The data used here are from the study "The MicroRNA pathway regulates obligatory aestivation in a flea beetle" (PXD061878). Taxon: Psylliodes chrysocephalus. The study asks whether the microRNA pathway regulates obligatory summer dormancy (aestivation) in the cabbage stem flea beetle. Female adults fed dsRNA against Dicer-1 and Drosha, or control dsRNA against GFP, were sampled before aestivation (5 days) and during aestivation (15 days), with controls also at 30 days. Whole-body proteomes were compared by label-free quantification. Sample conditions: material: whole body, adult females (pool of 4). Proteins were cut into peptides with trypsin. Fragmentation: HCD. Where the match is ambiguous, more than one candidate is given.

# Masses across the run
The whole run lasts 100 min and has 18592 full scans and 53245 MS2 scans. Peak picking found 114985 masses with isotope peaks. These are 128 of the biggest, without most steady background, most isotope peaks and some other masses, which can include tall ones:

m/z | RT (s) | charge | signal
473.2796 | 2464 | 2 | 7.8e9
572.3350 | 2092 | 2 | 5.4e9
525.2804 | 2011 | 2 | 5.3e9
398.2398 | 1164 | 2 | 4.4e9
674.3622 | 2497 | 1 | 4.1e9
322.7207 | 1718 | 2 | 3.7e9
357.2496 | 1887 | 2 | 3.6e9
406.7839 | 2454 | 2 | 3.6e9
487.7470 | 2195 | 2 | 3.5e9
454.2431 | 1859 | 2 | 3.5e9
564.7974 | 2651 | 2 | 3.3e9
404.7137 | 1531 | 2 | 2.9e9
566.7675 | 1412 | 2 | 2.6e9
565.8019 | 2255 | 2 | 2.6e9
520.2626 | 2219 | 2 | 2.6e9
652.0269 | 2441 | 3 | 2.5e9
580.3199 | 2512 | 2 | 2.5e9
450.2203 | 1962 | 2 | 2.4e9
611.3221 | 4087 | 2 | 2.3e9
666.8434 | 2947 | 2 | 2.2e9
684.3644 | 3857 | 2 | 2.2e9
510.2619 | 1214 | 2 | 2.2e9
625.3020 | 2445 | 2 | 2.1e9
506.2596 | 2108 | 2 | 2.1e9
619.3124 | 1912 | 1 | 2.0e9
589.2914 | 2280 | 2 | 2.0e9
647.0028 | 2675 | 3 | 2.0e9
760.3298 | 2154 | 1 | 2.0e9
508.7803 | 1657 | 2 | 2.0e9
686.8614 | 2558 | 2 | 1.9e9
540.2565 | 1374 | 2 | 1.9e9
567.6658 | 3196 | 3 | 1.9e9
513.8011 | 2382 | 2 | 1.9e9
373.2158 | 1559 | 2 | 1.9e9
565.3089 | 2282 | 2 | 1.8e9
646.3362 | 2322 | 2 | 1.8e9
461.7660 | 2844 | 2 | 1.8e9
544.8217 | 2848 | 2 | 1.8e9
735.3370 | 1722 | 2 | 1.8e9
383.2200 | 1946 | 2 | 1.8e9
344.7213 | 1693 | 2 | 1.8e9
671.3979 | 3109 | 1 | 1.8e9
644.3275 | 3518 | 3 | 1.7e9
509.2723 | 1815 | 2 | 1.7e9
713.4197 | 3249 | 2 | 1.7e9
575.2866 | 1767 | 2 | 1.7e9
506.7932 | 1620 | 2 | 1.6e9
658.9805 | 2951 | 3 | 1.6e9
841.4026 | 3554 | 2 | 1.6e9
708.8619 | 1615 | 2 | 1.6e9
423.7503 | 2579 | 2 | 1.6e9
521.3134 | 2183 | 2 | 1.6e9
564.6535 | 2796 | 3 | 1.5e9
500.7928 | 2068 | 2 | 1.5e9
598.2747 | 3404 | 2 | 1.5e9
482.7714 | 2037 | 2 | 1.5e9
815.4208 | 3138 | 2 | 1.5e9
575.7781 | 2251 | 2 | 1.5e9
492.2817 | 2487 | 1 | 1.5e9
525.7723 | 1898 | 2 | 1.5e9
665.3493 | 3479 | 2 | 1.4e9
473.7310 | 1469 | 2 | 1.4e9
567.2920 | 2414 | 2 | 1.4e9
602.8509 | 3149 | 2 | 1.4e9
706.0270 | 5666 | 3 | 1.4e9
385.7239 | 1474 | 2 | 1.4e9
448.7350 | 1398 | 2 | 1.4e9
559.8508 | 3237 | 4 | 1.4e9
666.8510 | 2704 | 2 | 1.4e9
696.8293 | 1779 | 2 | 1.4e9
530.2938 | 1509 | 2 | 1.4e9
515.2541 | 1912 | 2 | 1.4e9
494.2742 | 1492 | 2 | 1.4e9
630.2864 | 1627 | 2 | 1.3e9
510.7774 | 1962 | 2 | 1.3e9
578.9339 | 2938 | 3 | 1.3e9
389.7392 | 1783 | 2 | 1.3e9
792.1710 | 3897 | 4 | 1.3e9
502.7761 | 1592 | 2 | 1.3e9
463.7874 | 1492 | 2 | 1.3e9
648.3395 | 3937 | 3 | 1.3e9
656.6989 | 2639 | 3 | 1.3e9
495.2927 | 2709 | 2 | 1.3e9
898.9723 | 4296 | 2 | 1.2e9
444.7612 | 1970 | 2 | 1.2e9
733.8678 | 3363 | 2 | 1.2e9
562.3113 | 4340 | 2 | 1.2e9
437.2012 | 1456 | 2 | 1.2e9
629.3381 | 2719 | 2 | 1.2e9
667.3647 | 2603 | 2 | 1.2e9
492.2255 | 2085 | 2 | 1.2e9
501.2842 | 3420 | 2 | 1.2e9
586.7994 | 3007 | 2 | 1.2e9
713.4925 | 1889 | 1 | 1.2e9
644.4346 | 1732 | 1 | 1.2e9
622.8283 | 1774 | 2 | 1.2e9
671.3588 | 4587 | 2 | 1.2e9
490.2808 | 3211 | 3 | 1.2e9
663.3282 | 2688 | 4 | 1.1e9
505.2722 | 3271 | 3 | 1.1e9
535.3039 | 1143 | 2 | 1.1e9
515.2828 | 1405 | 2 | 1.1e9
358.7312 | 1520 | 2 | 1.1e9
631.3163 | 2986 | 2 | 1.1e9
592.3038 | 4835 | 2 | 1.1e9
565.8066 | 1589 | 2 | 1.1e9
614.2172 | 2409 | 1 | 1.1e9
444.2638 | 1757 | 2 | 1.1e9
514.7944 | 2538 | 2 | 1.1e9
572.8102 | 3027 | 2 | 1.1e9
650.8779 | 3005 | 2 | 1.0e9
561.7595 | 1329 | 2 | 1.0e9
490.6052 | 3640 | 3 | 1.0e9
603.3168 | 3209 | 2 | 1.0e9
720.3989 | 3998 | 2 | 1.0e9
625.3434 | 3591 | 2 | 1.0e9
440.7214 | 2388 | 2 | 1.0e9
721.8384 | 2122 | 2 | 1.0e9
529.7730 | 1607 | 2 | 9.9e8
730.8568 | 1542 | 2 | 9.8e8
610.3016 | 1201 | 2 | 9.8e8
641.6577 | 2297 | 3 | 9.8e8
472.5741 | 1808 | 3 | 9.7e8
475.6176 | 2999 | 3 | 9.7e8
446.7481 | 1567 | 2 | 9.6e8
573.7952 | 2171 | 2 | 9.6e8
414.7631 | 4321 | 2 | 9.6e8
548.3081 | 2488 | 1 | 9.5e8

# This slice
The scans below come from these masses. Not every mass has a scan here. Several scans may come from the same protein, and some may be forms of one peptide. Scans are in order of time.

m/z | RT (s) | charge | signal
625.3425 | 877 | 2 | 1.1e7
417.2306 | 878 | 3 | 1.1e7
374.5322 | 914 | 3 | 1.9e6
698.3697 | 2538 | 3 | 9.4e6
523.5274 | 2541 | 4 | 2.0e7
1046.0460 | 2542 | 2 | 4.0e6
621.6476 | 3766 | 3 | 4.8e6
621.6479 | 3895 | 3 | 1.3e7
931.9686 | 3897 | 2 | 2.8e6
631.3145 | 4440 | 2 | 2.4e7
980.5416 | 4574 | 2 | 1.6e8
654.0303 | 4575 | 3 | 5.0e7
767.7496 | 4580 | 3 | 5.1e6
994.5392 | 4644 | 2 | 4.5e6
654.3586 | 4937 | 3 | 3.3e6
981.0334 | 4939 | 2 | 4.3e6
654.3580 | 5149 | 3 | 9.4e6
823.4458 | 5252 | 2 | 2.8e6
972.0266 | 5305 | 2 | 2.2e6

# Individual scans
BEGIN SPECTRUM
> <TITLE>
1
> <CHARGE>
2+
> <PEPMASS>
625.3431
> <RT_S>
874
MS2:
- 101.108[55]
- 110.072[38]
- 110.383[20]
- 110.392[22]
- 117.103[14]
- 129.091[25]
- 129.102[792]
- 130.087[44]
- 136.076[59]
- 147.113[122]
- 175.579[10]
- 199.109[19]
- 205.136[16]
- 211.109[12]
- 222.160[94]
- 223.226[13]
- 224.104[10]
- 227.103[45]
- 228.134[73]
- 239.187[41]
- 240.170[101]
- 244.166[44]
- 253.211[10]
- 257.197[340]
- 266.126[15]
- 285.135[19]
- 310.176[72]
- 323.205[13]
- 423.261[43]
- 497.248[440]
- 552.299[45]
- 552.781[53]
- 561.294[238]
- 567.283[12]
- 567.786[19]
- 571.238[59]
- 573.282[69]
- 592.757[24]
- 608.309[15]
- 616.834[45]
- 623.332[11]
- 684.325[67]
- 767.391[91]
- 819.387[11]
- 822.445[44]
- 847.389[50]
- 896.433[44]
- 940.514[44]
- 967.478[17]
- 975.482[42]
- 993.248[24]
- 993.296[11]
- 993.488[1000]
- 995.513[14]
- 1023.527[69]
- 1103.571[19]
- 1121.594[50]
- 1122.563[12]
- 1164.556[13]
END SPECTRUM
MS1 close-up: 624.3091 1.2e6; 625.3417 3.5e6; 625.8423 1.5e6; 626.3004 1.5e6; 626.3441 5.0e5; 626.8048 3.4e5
What each peak is:
101.108 → a1
129.102 → y1-H2O
130.087 → y1-NH3
136.076 → imm(Y)
147.113 → y1
199.109 → internal PE-CO
227.103 → internal PE
239.187 → b2-H2O
240.170 → b2-NH3
257.197 → b2
310.176 → y2
423.261 → y3
497.248 → y9++
552.299 → y4
552.781 → y10-NH3++
561.294 → y10++
571.238 → internal PEGSAE
616.834 → precursor-NH3++
623.332 → y5
767.391 → y7
896.433 → y8
940.514 → b9
975.482 → y9-H2O
993.488 → y9
1103.571 → b10
1121.594 → y10
Sequence: KKPEGSAELYK (0.99)
From: Apolipophorin (PSYICH_LOCUS3168, A0A9P0CET2)

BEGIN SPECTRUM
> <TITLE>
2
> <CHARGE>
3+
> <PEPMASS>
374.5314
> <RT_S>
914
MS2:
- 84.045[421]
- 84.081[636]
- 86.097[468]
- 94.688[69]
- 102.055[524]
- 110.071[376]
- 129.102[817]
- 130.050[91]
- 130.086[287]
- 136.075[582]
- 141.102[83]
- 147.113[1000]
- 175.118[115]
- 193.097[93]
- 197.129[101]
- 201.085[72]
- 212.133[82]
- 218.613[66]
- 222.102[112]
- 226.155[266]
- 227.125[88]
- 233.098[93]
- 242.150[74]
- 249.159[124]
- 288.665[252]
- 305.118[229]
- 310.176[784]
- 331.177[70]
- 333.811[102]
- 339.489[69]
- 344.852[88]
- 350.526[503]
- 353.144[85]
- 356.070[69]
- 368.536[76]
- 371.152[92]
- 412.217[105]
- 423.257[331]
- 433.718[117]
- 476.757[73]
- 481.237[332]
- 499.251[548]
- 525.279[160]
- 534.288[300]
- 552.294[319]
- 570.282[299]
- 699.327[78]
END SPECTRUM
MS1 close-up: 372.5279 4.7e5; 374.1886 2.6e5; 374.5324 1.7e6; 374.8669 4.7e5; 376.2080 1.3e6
Against scan 1, this peptide measures about 128.10 Da lighter. The peaks in common include that scan's y1, y2, y3 and y4.
What each peak is:
84.045 → imm(E-H2O)
84.081 → imm(K-NH3)
86.097 → imm(L/I)
102.055 → imm(E)
129.102 → y1-H2O
130.086 → y1-NH3
136.075 → imm(Y)
147.113 → y1
201.085 → internal AE
212.133 → y3++
226.155 → b2
310.176 → y2
368.536 → precursor-H2O+++
371.152 → internal PEGS
412.217 → b4
423.257 → y3
481.237 → b5-H2O
499.251 → b5
534.288 → y4-H2O
552.294 → y4
570.282 → b6
699.327 → b7
Sequence: KPEGSAELYK (0.99)
From: Apolipophorin (PSYICH_LOCUS3168, A0A9P0CET2)

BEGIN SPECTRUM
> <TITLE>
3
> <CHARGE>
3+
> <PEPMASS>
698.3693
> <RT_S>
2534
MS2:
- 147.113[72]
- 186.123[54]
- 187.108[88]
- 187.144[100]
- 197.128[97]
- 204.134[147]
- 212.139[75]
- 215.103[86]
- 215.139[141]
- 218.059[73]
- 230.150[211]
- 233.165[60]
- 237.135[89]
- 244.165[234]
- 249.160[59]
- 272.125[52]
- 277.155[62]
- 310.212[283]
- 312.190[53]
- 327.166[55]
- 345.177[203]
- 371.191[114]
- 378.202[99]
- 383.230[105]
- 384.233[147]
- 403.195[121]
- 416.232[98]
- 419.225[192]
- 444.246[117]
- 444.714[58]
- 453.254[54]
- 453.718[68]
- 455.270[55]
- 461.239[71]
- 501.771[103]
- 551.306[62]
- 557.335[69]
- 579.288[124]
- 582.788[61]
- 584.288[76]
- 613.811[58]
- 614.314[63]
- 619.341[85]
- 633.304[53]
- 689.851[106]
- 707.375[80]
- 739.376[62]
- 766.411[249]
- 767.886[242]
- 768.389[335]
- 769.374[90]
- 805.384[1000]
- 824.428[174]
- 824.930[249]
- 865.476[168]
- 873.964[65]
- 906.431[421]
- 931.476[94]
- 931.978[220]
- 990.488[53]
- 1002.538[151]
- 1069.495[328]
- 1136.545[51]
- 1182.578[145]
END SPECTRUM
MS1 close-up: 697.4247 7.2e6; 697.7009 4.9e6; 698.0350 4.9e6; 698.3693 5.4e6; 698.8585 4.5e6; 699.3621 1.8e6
What each peak is:
147.113 → y1
186.123 → y2-H2O
187.108 → y2-NH3
204.134 → y2
212.139 → b2-H2O
230.150 → b2
327.166 → b3-H2O
345.177 → b3
419.225 → y4
444.246 → b4
501.771 → y9++
551.306 → y10++
557.335 → b5
613.811 → b11++
614.314 → b11++ M+1
619.341 → y6
739.376 → y13++
766.411 → y7
767.886 → y14++
768.389 → y14++ M+1
824.428 → y15++
824.930 → y15++ M+1
865.476 → y8
873.964 → y16++
931.476 → y17++
931.978 → y17++ M+1
990.488 → b9
1002.538 → y9
Sequence: TKDVIGFNDVHVFTVSQGK selected as M+2 (0.99)
From: Apolipophorin (PSYICH_LOCUS3168, A0A9P0CET2)

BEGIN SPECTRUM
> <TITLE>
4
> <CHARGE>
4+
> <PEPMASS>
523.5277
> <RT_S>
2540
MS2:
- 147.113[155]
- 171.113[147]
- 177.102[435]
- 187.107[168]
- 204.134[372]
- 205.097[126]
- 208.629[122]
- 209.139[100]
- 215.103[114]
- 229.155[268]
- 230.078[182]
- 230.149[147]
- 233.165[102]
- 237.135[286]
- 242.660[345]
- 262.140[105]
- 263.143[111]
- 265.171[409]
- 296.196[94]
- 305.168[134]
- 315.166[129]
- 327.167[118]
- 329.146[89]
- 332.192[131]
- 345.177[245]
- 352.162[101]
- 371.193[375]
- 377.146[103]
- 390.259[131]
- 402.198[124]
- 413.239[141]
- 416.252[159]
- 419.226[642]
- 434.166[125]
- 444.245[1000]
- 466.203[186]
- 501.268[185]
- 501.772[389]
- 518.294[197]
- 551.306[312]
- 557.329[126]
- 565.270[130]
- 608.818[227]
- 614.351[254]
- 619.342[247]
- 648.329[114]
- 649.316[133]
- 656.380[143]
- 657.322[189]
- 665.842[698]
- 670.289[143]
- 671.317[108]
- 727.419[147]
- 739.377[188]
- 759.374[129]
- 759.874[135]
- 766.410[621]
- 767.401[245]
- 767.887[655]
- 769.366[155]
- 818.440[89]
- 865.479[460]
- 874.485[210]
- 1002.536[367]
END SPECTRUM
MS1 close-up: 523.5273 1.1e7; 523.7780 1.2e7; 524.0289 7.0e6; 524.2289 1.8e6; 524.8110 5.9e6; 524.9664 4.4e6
What each peak is:
147.113 → y1
171.113 → internal IG
177.102 → internal GF-CO
187.107 → y2-NH3
204.134 → y2
205.097 → internal GF
209.139 → internal VH-CO
215.103 → internal DV
230.078 → internal ND
230.149 → b2
237.135 → internal VH
315.166 → y3-NH3
327.167 → b3-H2O
329.146 → internal NDV
332.192 → y3
345.177 → b3
352.162 → internal DVH
377.146 → internal FND
402.198 → y4-NH3
416.252 → a4
419.226 → y4
434.166 → internal GFND
444.245 → b4
466.203 → internal NDVH
501.268 → y5-NH3
501.772 → y9++
518.294 → y5
551.306 → y10++
557.329 → b5
608.818 → y11++
614.351 → b6
619.342 → y6
657.322 → y12-NH3++
665.842 → y12++
739.377 → y13++
759.374 → y14-NH3++
759.874 → y14-NH3++ M+1
766.410 → y7
767.887 → y14++
865.479 → y8
1002.536 → y9
Sequence: TKDVIGFNDVHVFTVSQGK (0.99)
From: Apolipophorin (PSYICH_LOCUS3168, A0A9P0CET2)

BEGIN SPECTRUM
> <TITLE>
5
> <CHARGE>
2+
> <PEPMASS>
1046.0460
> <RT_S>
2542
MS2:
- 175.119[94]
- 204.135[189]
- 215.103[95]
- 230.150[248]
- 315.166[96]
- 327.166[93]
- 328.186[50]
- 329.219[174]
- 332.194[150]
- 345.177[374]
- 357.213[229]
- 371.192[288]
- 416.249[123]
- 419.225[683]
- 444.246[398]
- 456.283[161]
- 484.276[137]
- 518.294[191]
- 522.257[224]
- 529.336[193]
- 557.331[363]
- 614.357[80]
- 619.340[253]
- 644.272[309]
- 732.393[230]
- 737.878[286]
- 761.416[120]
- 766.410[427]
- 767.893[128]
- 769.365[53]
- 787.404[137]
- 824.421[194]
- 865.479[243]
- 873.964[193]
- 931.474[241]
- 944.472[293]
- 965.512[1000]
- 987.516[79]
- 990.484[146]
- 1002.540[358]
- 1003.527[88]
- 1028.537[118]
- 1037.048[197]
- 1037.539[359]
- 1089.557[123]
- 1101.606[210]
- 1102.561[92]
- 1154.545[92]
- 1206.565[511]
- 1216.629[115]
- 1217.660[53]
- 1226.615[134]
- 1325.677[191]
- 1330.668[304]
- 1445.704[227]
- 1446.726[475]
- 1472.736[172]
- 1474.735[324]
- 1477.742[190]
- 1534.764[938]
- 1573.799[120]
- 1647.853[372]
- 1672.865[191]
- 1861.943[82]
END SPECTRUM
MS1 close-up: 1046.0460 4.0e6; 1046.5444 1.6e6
Same neutral mass as scan 4, in a different charge state and at about the same time. Shared peaks include that scan's y3, y4, y5, y6, y7, y8, y9 and y14++.
What each peak is:
204.135 → y2
215.103 → internal DV
230.150 → b2
315.166 → y3-NH3
327.166 → b3-H2O
328.186 → internal DVI
332.194 → y3
345.177 → b3
416.249 → a4
419.225 → y4
444.246 → b4
456.283 → internal KDVI
518.294 → y5
529.336 → a5
557.331 → b5
614.357 → b6
619.340 → y6
761.416 → b7
766.410 → y7
767.893 → y14++
787.404 → b14++
824.421 → y15++
865.479 → y8
873.964 → y16++
931.474 → y17++
944.472 → b17++
990.484 → b9
1002.540 → y9
1037.048 → precursor-H2O++
1037.539 → precursor-NH3++
1089.557 → b10
1101.606 → y10
1216.629 → y11
1226.615 → b11
1325.677 → b12
1330.668 → y12
1472.736 → b13
1477.742 → y13
1534.764 → y14
1573.799 → b14
1647.853 → y15
1672.865 → b15
1861.943 → y17
Sequence: TKDVIGFNDVHVFTVSQGK (0.99)
From: Apolipophorin (PSYICH_LOCUS3168, A0A9P0CET2)

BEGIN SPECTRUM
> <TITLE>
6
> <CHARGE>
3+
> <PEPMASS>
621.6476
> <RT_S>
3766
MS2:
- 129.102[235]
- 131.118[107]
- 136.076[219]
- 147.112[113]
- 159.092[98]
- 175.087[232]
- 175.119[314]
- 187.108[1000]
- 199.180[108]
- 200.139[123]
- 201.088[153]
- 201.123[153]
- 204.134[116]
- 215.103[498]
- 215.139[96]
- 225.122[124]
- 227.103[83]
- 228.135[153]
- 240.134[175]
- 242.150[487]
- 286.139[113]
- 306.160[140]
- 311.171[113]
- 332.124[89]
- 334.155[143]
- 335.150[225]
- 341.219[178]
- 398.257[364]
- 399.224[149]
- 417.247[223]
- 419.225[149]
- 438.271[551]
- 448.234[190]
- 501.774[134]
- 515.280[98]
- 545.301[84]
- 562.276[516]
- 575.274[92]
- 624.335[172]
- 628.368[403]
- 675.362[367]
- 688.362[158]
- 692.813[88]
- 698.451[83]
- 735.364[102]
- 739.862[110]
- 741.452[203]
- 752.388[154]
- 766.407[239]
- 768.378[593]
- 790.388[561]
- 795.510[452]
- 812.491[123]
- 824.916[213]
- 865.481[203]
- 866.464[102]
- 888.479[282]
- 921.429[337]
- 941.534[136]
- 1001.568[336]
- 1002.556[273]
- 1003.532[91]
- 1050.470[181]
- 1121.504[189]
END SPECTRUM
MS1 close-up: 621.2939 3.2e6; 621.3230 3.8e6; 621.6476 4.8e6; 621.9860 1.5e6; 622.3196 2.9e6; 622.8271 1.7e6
Compared with scan 5, this peptide measures about 228.16 Da lighter. Recurring here: scan 5's y2, y4, y7, y8 and y9.
What each peak is:
129.102 → y1-H2O
147.112 → y1
187.108 → a2
204.134 → y2
215.103 → b2
417.247 → internal VIGF
419.225 → y4
501.774 → y9++
739.862 → y13++
766.407 → y7
768.378 → y14++
824.916 → y15++
865.481 → y8
1002.556 → y9
Sequence: DVIGFN[Deamidated]DVHVFTVSQGK (0.90)
From: Apolipophorin (PSYICH_LOCUS3168, A0A9P0CET2)

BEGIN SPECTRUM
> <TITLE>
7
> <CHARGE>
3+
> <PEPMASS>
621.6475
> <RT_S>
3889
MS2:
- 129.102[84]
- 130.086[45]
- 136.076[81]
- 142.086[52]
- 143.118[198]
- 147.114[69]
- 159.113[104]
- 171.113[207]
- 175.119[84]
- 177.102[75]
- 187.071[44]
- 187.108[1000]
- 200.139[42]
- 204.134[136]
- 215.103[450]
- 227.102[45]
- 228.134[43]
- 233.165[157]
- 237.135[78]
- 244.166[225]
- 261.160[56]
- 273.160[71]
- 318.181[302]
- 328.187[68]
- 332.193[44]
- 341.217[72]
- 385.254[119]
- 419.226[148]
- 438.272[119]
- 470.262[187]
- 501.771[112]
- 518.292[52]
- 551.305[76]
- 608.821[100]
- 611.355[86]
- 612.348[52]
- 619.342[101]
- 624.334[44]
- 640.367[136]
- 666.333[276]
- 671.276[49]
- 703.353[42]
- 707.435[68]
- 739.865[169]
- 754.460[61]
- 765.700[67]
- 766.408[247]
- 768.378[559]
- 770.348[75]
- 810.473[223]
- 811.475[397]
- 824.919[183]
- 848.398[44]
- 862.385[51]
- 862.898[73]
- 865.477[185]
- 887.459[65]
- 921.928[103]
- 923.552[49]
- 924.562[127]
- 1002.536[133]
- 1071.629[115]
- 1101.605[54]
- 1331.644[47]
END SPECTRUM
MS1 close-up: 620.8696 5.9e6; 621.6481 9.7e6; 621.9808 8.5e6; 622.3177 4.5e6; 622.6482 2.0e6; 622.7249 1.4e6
Same precursor as scan 6, but 2 min later. Shared peaks include scan 6's y4, y7, y8, y9, y9++, y13++, y14++ and y15++.
What each peak is:
129.102 → y1-H2O
130.086 → y1-NH3
143.118 → internal IG-CO
147.114 → y1
171.113 → internal IG
187.108 → a2
204.134 → y2
215.103 → b2
237.135 → internal VH
318.181 → internal IGF
328.187 → b3
332.193 → y3
419.226 → y4
501.771 → y9++
518.292 → y5
551.305 → y10++
608.821 → y11++
619.342 → y6
666.333 → y12++
739.865 → y13++
766.408 → y7
768.378 → y14++
824.919 → y15++
865.477 → y8
1002.536 → y9
1101.605 → y10
Sequence: DVIGFN[Deamidated]DVHVFTVSQGK (0.99)
From: Apolipophorin (PSYICH_LOCUS3168, A0A9P0CET2)

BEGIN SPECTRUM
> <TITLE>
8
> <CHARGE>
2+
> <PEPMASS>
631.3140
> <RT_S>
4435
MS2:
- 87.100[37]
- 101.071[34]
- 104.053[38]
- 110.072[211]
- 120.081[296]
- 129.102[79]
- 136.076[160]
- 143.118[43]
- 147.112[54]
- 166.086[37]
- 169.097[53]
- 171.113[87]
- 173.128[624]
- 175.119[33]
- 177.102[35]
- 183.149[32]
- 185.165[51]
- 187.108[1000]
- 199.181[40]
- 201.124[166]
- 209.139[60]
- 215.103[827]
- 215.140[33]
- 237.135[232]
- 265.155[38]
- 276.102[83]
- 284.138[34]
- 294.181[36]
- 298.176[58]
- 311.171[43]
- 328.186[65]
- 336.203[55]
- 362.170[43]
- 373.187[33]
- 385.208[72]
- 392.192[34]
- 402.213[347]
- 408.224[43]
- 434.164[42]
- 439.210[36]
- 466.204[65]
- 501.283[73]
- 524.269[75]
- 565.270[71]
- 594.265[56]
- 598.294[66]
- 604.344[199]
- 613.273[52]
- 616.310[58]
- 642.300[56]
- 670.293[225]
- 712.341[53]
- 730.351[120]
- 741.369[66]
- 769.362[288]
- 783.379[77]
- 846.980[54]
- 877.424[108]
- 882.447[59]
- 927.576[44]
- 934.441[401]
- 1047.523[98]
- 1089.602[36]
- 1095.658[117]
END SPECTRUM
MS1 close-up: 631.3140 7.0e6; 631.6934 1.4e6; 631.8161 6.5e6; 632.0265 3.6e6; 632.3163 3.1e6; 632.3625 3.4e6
Compared with scan 7, the neutral mass is about 601.31 Da lighter. The peaks in common include that scan's b2 and b3. Moved by the same mass, divided by the ion's charge: that scan's y13++ to 439.210 (y7++ here), y15++ to 524.269 (y9++ here).
What each peak is:
110.072 → imm(H)
120.081 → imm(F)
143.118 → internal IG-CO
166.086 → y1
171.113 → internal IG
187.108 → a2
209.139 → internal VH-CO
215.103 → b2
237.135 → internal VH
265.155 → y2
328.186 → b3
336.203 → internal VHV
385.208 → b4
402.213 → y3
434.164 → internal GFND
439.210 → y7++
466.204 → internal NDVH
501.283 → y4
524.269 → y9++
598.294 → y5-H2O
616.310 → y5
712.341 → y6-H2O
730.351 → y6
877.424 → y7
934.441 → y8
1047.523 → y9
Sequence: DVIGFNDVHVF (0.99)
From: Apolipophorin (PSYICH_LOCUS3168, A0A9P0CET2)

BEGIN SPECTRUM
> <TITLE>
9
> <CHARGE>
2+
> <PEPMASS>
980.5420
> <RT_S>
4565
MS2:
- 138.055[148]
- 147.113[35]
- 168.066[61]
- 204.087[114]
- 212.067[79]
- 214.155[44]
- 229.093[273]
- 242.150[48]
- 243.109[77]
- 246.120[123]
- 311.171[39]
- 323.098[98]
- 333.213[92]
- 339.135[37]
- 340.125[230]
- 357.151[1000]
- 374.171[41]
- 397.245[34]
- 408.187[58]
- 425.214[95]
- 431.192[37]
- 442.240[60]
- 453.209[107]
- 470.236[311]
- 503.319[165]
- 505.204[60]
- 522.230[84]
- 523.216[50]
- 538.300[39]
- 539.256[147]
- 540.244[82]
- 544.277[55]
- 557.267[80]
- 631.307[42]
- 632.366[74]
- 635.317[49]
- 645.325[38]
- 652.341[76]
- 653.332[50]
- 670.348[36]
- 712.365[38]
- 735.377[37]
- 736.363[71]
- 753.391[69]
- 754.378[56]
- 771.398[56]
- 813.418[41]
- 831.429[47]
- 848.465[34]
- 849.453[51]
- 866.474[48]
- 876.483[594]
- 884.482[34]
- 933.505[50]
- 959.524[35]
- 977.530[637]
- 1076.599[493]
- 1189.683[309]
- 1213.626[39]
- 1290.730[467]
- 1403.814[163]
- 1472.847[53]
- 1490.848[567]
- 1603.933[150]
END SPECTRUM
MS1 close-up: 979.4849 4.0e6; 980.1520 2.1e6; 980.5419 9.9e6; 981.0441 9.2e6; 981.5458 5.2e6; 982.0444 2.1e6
What each peak is:
147.113 → y1
212.067 → b2-NH3
214.155 → internal QI-CO
229.093 → b2
242.150 → internal QI
243.109 → internal NQ
333.213 → y3
340.125 → b3-NH3
357.151 → b3
374.171 → internal PFE
431.192 → internal PFEG
442.240 → a4
453.209 → b4-NH3
470.236 → b4
503.319 → y5
539.256 → b5-H2O
540.244 → b5-NH3
544.277 → internal PFEGL
557.267 → b5
631.307 → internal PFEGLS
632.366 → y6
652.341 → b6-H2O
653.332 → b6-NH3
670.348 → b6
753.391 → b7-H2O
754.378 → b7-NH3
771.398 → b7
866.474 → b8-H2O
876.483 → y8
884.482 → b8
959.524 → y9-H2O
977.530 → y9
1076.599 → y10
1189.683 → y11
1290.730 → y12
1403.814 → y13
1472.847 → y14-H2O
1490.848 → y14
1603.933 → y15
Sequence: NNQISLTLVTPFEGLSVK (0.99)
From: Apolipophorin (PSYICH_LOCUS3168, A0A9P0CET2)

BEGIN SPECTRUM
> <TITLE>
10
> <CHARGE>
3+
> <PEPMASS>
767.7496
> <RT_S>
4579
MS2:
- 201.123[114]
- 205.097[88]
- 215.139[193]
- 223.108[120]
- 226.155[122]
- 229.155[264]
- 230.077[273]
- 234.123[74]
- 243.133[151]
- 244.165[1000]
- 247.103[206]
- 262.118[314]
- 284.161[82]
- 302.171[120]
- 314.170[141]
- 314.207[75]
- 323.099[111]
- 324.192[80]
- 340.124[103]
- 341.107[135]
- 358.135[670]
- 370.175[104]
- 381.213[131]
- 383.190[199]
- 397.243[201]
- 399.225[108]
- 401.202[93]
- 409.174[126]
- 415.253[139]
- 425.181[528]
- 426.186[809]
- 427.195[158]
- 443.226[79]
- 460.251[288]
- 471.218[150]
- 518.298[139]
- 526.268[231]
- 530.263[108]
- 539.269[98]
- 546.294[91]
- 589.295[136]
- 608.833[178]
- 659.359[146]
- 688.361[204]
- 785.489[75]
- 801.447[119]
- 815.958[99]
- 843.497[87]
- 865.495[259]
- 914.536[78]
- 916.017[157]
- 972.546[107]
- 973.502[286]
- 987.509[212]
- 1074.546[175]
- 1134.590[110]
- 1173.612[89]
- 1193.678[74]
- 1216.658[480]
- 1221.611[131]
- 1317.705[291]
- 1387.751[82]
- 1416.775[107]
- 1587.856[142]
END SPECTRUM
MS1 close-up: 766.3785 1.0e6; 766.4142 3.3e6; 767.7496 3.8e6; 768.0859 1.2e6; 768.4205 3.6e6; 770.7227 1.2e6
What each peak is:
226.155 → y2-H2O
230.077 → b2
244.165 → y2
284.161 → internal SLT-H2O
302.171 → internal SLT
314.207 → internal ISL
340.124 → b3-H2O
341.107 → b3-NH3
358.135 → b3
415.253 → internal ISLT
443.226 → a4
471.218 → b4
608.833 → y11++
659.359 → y12++
815.958 → y15++
843.497 → y8
916.017 → y17++
972.546 → y9
1216.658 → y11
1317.705 → y12
1416.775 → y13
Sequence: NN[Deamidated]QISLTLVTPFEGLSVKDPK (0.60) / N[Deamidated]NQISLTLVTPFEGLSVKDPK (0.35)
From: Apolipophorin (PSYICH_LOCUS3168, A0A9P0CET2)

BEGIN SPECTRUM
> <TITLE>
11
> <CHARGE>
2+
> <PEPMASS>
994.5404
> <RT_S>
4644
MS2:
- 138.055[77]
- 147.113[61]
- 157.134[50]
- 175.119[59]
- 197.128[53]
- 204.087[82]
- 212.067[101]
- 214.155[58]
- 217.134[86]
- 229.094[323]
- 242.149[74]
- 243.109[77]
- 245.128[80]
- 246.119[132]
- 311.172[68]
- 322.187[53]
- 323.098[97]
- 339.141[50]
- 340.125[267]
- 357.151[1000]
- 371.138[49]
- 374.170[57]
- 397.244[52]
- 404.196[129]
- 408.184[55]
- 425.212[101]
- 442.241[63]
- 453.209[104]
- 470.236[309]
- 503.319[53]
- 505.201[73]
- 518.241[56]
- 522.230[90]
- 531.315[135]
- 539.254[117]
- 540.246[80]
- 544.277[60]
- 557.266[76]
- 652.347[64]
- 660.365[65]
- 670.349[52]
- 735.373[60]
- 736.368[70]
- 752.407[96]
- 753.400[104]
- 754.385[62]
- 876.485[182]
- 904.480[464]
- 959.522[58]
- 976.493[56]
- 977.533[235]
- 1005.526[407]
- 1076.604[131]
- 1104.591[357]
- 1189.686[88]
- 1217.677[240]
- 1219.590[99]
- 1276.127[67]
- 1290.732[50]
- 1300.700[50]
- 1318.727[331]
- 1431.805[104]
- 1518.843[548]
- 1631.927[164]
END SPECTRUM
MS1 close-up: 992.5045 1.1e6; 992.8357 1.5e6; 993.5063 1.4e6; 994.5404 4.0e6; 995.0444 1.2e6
Compared with scan 9, the neutral mass is about 28.00 Da heavier. Recurring here: scan 9's b2, b3, b4, b5, b6 and y1. Shifted by that mass: scan 9's y5 to 531.315, y8 to 904.480, y9 to 1005.526, y10 to 1104.591, y11 to 1217.677.
What each peak is:
147.113 → y1
212.067 → b2-NH3
214.155 → internal QI-CO
217.134 → internal PF-CO
229.094 → b2
242.149 → internal QI
243.109 → internal NQ
245.128 → internal PF
339.141 → b3-H2O
340.125 → b3-NH3
357.151 → b3
374.170 → internal PFE
442.241 → a4
453.209 → b4-NH3
470.236 → b4
531.315 → y5
539.254 → b5-H2O
540.246 → b5-NH3
544.277 → internal PFEGL
557.266 → b5
652.347 → b6-H2O
670.349 → b6
904.480 → y8
1005.526 → y9
1104.591 → y10
1217.677 → y11
1318.727 → y12
1431.805 → y13
1518.843 → y14
1631.927 → y15
Sequence: NNQISLTLVTPFEGLS[Formyl]VK (0.85)
From: Apolipophorin (PSYICH_LOCUS3168, A0A9P0CET2)

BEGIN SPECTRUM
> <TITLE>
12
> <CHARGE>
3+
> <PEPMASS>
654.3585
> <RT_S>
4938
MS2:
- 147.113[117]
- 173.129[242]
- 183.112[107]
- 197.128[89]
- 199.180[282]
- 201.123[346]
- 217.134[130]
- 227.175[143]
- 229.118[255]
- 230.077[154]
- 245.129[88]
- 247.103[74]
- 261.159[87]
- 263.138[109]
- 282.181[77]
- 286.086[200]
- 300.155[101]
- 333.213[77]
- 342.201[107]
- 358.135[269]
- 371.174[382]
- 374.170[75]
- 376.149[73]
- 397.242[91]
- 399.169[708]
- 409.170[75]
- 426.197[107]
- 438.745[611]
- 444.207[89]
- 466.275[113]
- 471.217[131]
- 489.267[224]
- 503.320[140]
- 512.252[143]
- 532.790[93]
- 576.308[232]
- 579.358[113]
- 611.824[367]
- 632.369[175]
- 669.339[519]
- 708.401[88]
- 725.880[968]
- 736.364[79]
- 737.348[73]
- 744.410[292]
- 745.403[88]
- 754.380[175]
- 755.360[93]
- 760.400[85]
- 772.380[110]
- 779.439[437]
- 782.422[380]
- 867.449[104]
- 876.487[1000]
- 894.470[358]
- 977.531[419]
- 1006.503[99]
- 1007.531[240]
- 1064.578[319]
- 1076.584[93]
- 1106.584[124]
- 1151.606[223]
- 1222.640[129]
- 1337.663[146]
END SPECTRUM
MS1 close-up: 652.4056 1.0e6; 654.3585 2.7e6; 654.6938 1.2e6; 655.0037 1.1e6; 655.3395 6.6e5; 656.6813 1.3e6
Against scan 9, this peptide measures about 0.98 Da heavier. Recurring here: scan 9's y1, y3, y5, y6, y8, y9 and y10. Shifted by that mass: scan 9's b2 to 230.077, b3 to 358.135, b4 to 471.217, b7 to 772.380.
What each peak is:
147.113 → y1
230.077 → b2
300.155 → internal EGL
333.213 → y3
358.135 → b3
374.170 → internal PFE
438.745 → y8++
444.207 → internal N[Deamidated]QIS
471.217 → b4
489.267 → y9++
503.320 → y5
632.369 → y6
754.380 → b7-H2O
755.360 → b7-NH3
772.380 → b7
779.439 → y7
867.449 → b8-H2O
876.487 → y8
977.531 → y9
1076.584 → y10
Sequence: NN[Deamidated]QISLTLVTPFEGLSVK (0.50) / N[Deamidated]NQISLTLVTPFEGLSVK (0.45)
From: Apolipophorin (PSYICH_LOCUS3168, A0A9P0CET2)

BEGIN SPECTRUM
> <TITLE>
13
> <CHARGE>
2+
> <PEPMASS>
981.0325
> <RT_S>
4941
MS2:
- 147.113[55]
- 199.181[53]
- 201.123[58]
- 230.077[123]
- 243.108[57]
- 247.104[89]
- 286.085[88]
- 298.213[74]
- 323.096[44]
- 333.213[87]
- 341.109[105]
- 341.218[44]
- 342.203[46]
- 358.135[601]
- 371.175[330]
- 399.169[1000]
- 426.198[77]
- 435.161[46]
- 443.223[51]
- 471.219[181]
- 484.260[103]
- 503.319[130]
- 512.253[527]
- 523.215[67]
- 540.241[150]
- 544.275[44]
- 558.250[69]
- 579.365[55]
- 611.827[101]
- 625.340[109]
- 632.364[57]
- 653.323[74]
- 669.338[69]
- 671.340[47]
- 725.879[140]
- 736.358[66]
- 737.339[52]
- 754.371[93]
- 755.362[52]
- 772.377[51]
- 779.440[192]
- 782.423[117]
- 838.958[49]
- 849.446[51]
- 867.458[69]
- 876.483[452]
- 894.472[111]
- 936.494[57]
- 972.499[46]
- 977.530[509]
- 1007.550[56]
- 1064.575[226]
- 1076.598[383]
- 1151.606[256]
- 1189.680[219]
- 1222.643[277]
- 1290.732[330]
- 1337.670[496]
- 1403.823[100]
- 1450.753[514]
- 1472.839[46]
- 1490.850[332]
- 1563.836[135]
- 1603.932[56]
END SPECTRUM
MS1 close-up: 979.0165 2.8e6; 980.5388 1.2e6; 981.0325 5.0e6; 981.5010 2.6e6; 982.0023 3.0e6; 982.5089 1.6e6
Compared with scan 9, the neutral mass is about 0.98 Da heavier. Recurring here: scan 9's y8, y9, y10, y11, y12, y13, y14 and y15. Moved by the same mass: that scan's b2 to 230.077, b3 to 358.135, b4 to 471.219, b5 to 558.250, b6 to 671.340.
What each peak is:
147.113 → y1
201.123 → internal IS
230.077 → b2
243.108 → internal NQ
333.213 → y3
341.109 → b3-NH3
358.135 → b3
443.223 → a4
471.219 → b4
503.319 → y5
540.241 → b5-H2O
544.275 → internal PFEGL
558.250 → b5
632.364 → y6
653.323 → b6-H2O
671.340 → b6
754.371 → b7-H2O
755.362 → b7-NH3
772.377 → b7
779.440 → y7
867.458 → b8-H2O
876.483 → y8
977.530 → y9
1076.598 → y10
1189.680 → y11
1290.732 → y12
1403.823 → y13
1472.839 → y14-H2O
1490.850 → y14
1603.932 → y15
Sequence: N[Deamidated]NQISLTLVTPFEGLSVK (0.70) / NN[Deamidated]QISLTLVTPFEGLSVK (0.30)
From: Apolipophorin (PSYICH_LOCUS3168, A0A9P0CET2)

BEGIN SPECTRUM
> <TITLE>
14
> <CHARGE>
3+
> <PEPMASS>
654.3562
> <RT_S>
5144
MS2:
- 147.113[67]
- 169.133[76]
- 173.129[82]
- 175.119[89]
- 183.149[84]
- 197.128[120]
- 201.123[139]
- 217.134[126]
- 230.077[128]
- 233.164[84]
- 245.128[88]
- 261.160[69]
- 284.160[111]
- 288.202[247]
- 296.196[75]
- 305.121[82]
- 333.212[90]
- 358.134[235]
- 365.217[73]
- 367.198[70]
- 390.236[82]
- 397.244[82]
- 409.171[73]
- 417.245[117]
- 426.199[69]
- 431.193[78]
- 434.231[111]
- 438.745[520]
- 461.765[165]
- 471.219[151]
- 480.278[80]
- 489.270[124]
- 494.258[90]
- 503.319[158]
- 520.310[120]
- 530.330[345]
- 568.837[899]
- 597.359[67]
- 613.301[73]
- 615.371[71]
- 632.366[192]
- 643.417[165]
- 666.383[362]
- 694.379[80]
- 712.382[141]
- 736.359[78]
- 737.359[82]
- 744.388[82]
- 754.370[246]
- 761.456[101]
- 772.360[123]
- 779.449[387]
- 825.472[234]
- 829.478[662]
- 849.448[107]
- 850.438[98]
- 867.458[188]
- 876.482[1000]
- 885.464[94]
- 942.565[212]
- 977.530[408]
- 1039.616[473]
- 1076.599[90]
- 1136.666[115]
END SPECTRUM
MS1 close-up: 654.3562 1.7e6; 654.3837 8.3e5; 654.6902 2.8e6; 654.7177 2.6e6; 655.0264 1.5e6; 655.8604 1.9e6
Against scan 9, this peptide measures about 0.98 Da heavier. The peaks in common include scan 9's y1, y3, y5, y6, y8, y9 and y10. Moved by the same mass: that scan's b2 to 230.077, b3 to 358.134, b4 to 471.219, b8 to 885.464.
What each peak is:
147.113 → y1
230.077 → b2
333.212 → y3
358.134 → b3
431.193 → internal PFEG
438.745 → y8++
471.219 → b4
489.270 → y9++
503.319 → y5
632.366 → y6
754.370 → b7-H2O
867.458 → b8-H2O
876.482 → y8
885.464 → b8
977.530 → y9
1076.599 → y10
Sequence: N[Deamidated]NQISLTLVTPFEGLSVK (0.70) / NN[Deamidated]QISLTLVTPFEGLSVK (0.30)
From: Apolipophorin (PSYICH_LOCUS3168, A0A9P0CET2)

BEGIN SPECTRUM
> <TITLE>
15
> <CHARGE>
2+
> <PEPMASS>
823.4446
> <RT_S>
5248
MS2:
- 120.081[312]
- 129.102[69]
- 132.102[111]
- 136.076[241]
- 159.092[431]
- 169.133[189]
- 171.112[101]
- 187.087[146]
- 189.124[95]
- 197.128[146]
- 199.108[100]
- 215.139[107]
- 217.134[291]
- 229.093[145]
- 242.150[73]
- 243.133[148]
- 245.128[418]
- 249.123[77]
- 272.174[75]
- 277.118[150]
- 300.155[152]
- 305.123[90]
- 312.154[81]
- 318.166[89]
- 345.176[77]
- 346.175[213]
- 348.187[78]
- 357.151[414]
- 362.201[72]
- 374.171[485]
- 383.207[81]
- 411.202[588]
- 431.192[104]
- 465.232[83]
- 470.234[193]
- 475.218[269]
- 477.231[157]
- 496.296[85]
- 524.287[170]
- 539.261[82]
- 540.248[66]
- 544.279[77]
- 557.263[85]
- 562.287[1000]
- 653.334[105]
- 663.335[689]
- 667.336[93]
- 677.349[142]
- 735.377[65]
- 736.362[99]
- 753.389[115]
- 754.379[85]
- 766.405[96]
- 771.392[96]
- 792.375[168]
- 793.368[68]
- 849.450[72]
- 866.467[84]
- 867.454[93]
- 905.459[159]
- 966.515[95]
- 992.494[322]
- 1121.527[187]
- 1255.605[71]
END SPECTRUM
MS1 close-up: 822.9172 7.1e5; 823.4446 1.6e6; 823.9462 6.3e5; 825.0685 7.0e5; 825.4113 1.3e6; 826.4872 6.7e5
Against scan 9, this peptide measures about 314.19 Da lighter. Recurring here: scan 9's b2, b3, b4, b5 and b7. Moved by the same mass: scan 9's y5 to 189.124 (y2 here), y6 to 318.166 (y3 here), y8 to 562.287 (y5 here), y9 to 663.335 (y6 here).
What each peak is:
120.081 → imm(F)
132.102 → y1
171.112 → y2-H2O
189.124 → y2
229.093 → b2
300.155 → y3-H2O
318.166 → y3
346.175 → internal TPF
357.151 → b3
374.171 → internal PFE
431.192 → internal PFEG
465.232 → y4
470.234 → b4
475.218 → internal TPFE
539.261 → b5-H2O
540.248 → b5-NH3
544.279 → y5-H2O
557.263 → b5
562.287 → y5
653.334 → b6-NH3
663.335 → y6
753.389 → b7-H2O
754.379 → b7-NH3
771.392 → b7
866.467 → b8-H2O
867.454 → b8-NH3
966.515 → b9-NH3
Sequence: NNQISLTLVTPFEGL (0.99)
From: Apolipophorin (PSYICH_LOCUS3168, A0A9P0CET2)

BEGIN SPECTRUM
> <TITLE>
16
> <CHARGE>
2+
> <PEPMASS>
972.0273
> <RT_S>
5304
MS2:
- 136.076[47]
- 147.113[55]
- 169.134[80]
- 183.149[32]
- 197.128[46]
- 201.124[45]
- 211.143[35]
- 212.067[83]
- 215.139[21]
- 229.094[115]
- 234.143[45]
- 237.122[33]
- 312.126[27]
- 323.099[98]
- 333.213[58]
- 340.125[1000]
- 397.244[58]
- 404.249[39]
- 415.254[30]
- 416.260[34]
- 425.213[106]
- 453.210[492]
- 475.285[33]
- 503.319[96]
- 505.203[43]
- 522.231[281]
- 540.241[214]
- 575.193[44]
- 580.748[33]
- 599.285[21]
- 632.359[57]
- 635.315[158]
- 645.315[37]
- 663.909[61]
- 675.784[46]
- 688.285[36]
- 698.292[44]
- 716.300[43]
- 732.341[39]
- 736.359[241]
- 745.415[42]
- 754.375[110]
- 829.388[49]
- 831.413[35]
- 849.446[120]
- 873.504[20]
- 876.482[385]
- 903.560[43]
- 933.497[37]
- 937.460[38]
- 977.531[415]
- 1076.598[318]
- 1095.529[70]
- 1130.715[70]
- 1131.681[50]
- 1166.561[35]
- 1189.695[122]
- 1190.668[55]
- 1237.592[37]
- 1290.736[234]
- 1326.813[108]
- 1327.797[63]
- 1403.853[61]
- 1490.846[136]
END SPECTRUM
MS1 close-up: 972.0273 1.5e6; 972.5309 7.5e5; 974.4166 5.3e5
Relative to scan 9, this peptide measures about 17.03 Da lighter. Shared peaks include that scan's y3, y5, y6, y8, y9, y10, y12 and y14. Shifted by that mass: scan 9's b3 to 340.125, b4 to 453.210, b5 to 540.241, b7 to 754.375.
What each peak is:
147.113 → y1
197.128 → internal LT-H2O
201.124 → internal IS
212.067 → b2-NH3
215.139 → internal LT
229.094 → b2
312.126 → a3
323.099 → b3-NH3
333.213 → y3
340.125 → b3
415.254 → internal ISLT
425.213 → a4
453.210 → b4
503.319 → y5
522.231 → b5-H2O
540.241 → b5
632.359 → y6
635.315 → b6-H2O
736.359 → b7-H2O
754.375 → b7
849.446 → b8-H2O
876.482 → y8
977.531 → y9
1076.598 → y10
1290.736 → y12
1490.846 → y14
Sequence: NNQ[Ammonia-loss]ISLTLVTPFEGLSVK (0.60) / N[Ammonia-loss]NQISLTLVTPFEGLSVK (0.05) / NN[Ammonia-loss]QISLTLVTPFEGLSVK (0.05)
From: Apolipophorin (PSYICH_LOCUS3168, A0A9P0CET2), if the peptide is right

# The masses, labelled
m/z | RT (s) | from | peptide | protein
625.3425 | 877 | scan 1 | KKPEGSAELYK | Apolipophorin (A0A9P0CET2)
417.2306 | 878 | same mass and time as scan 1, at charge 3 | KKPEGSAELYK | Apolipophorin (A0A9P0CET2)
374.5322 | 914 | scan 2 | KPEGSAELYK | Apolipophorin (A0A9P0CET2)
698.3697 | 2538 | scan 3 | TKDVIGFNDVHVFTVSQGK selected as M+2 | Apolipophorin (A0A9P0CET2)
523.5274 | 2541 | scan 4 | TKDVIGFNDVHVFTVSQGK | Apolipophorin (A0A9P0CET2)
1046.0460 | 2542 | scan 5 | TKDVIGFNDVHVFTVSQGK | Apolipophorin (A0A9P0CET2)
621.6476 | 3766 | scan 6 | DVIGFN[Deamidated]DVHVFTVSQGK | Apolipophorin (A0A9P0CET2)
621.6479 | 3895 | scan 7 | DVIGFN[Deamidated]DVHVFTVSQGK | Apolipophorin (A0A9P0CET2)
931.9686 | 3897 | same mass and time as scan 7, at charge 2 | DVIGFN[Deamidated]DVHVFTVSQGK | Apolipophorin (A0A9P0CET2)
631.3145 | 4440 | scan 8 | DVIGFNDVHVF | Apolipophorin (A0A9P0CET2)
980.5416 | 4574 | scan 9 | NNQISLTLVTPFEGLSVK | Apolipophorin (A0A9P0CET2)
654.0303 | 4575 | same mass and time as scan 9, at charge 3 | NNQISLTLVTPFEGLSVK | Apolipophorin (A0A9P0CET2)
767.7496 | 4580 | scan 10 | NN[Deamidated]QISLTLVTPFEGLSVKDPK (site uncertain) | Apolipophorin (A0A9P0CET2)
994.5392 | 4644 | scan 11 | NNQISLTLVTPFEGLS[Formyl]VK | Apolipophorin (A0A9P0CET2)
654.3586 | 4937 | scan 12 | NN[Deamidated]QISLTLVTPFEGLSVK (site uncertain) | Apolipophorin (A0A9P0CET2)
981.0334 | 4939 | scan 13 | N[Deamidated]NQISLTLVTPFEGLSVK (site uncertain) | Apolipophorin (A0A9P0CET2)
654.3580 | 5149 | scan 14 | N[Deamidated]NQISLTLVTPFEGLSVK (site uncertain) | Apolipophorin (A0A9P0CET2)
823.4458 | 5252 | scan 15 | NNQISLTLVTPFEGL | Apolipophorin (A0A9P0CET2)
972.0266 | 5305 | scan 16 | NNQ[Ammonia-loss]ISLTLVTPFEGLSVK (uncertain) | Apolipophorin (A0A9P0CET2), if the peptide is right

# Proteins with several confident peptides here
- Scans 1, 2, 3, 4, 5, 6, 7, 8, 9, 10, 11, 12, 13, 14 and 15: 8 peptides of Apolipophorin (PSYICH_LOCUS3168, A0A9P0CET2). These scans cover residues 3216-3236 and 3238-3267 of its 3356 residues. Scan 16 may belong here too.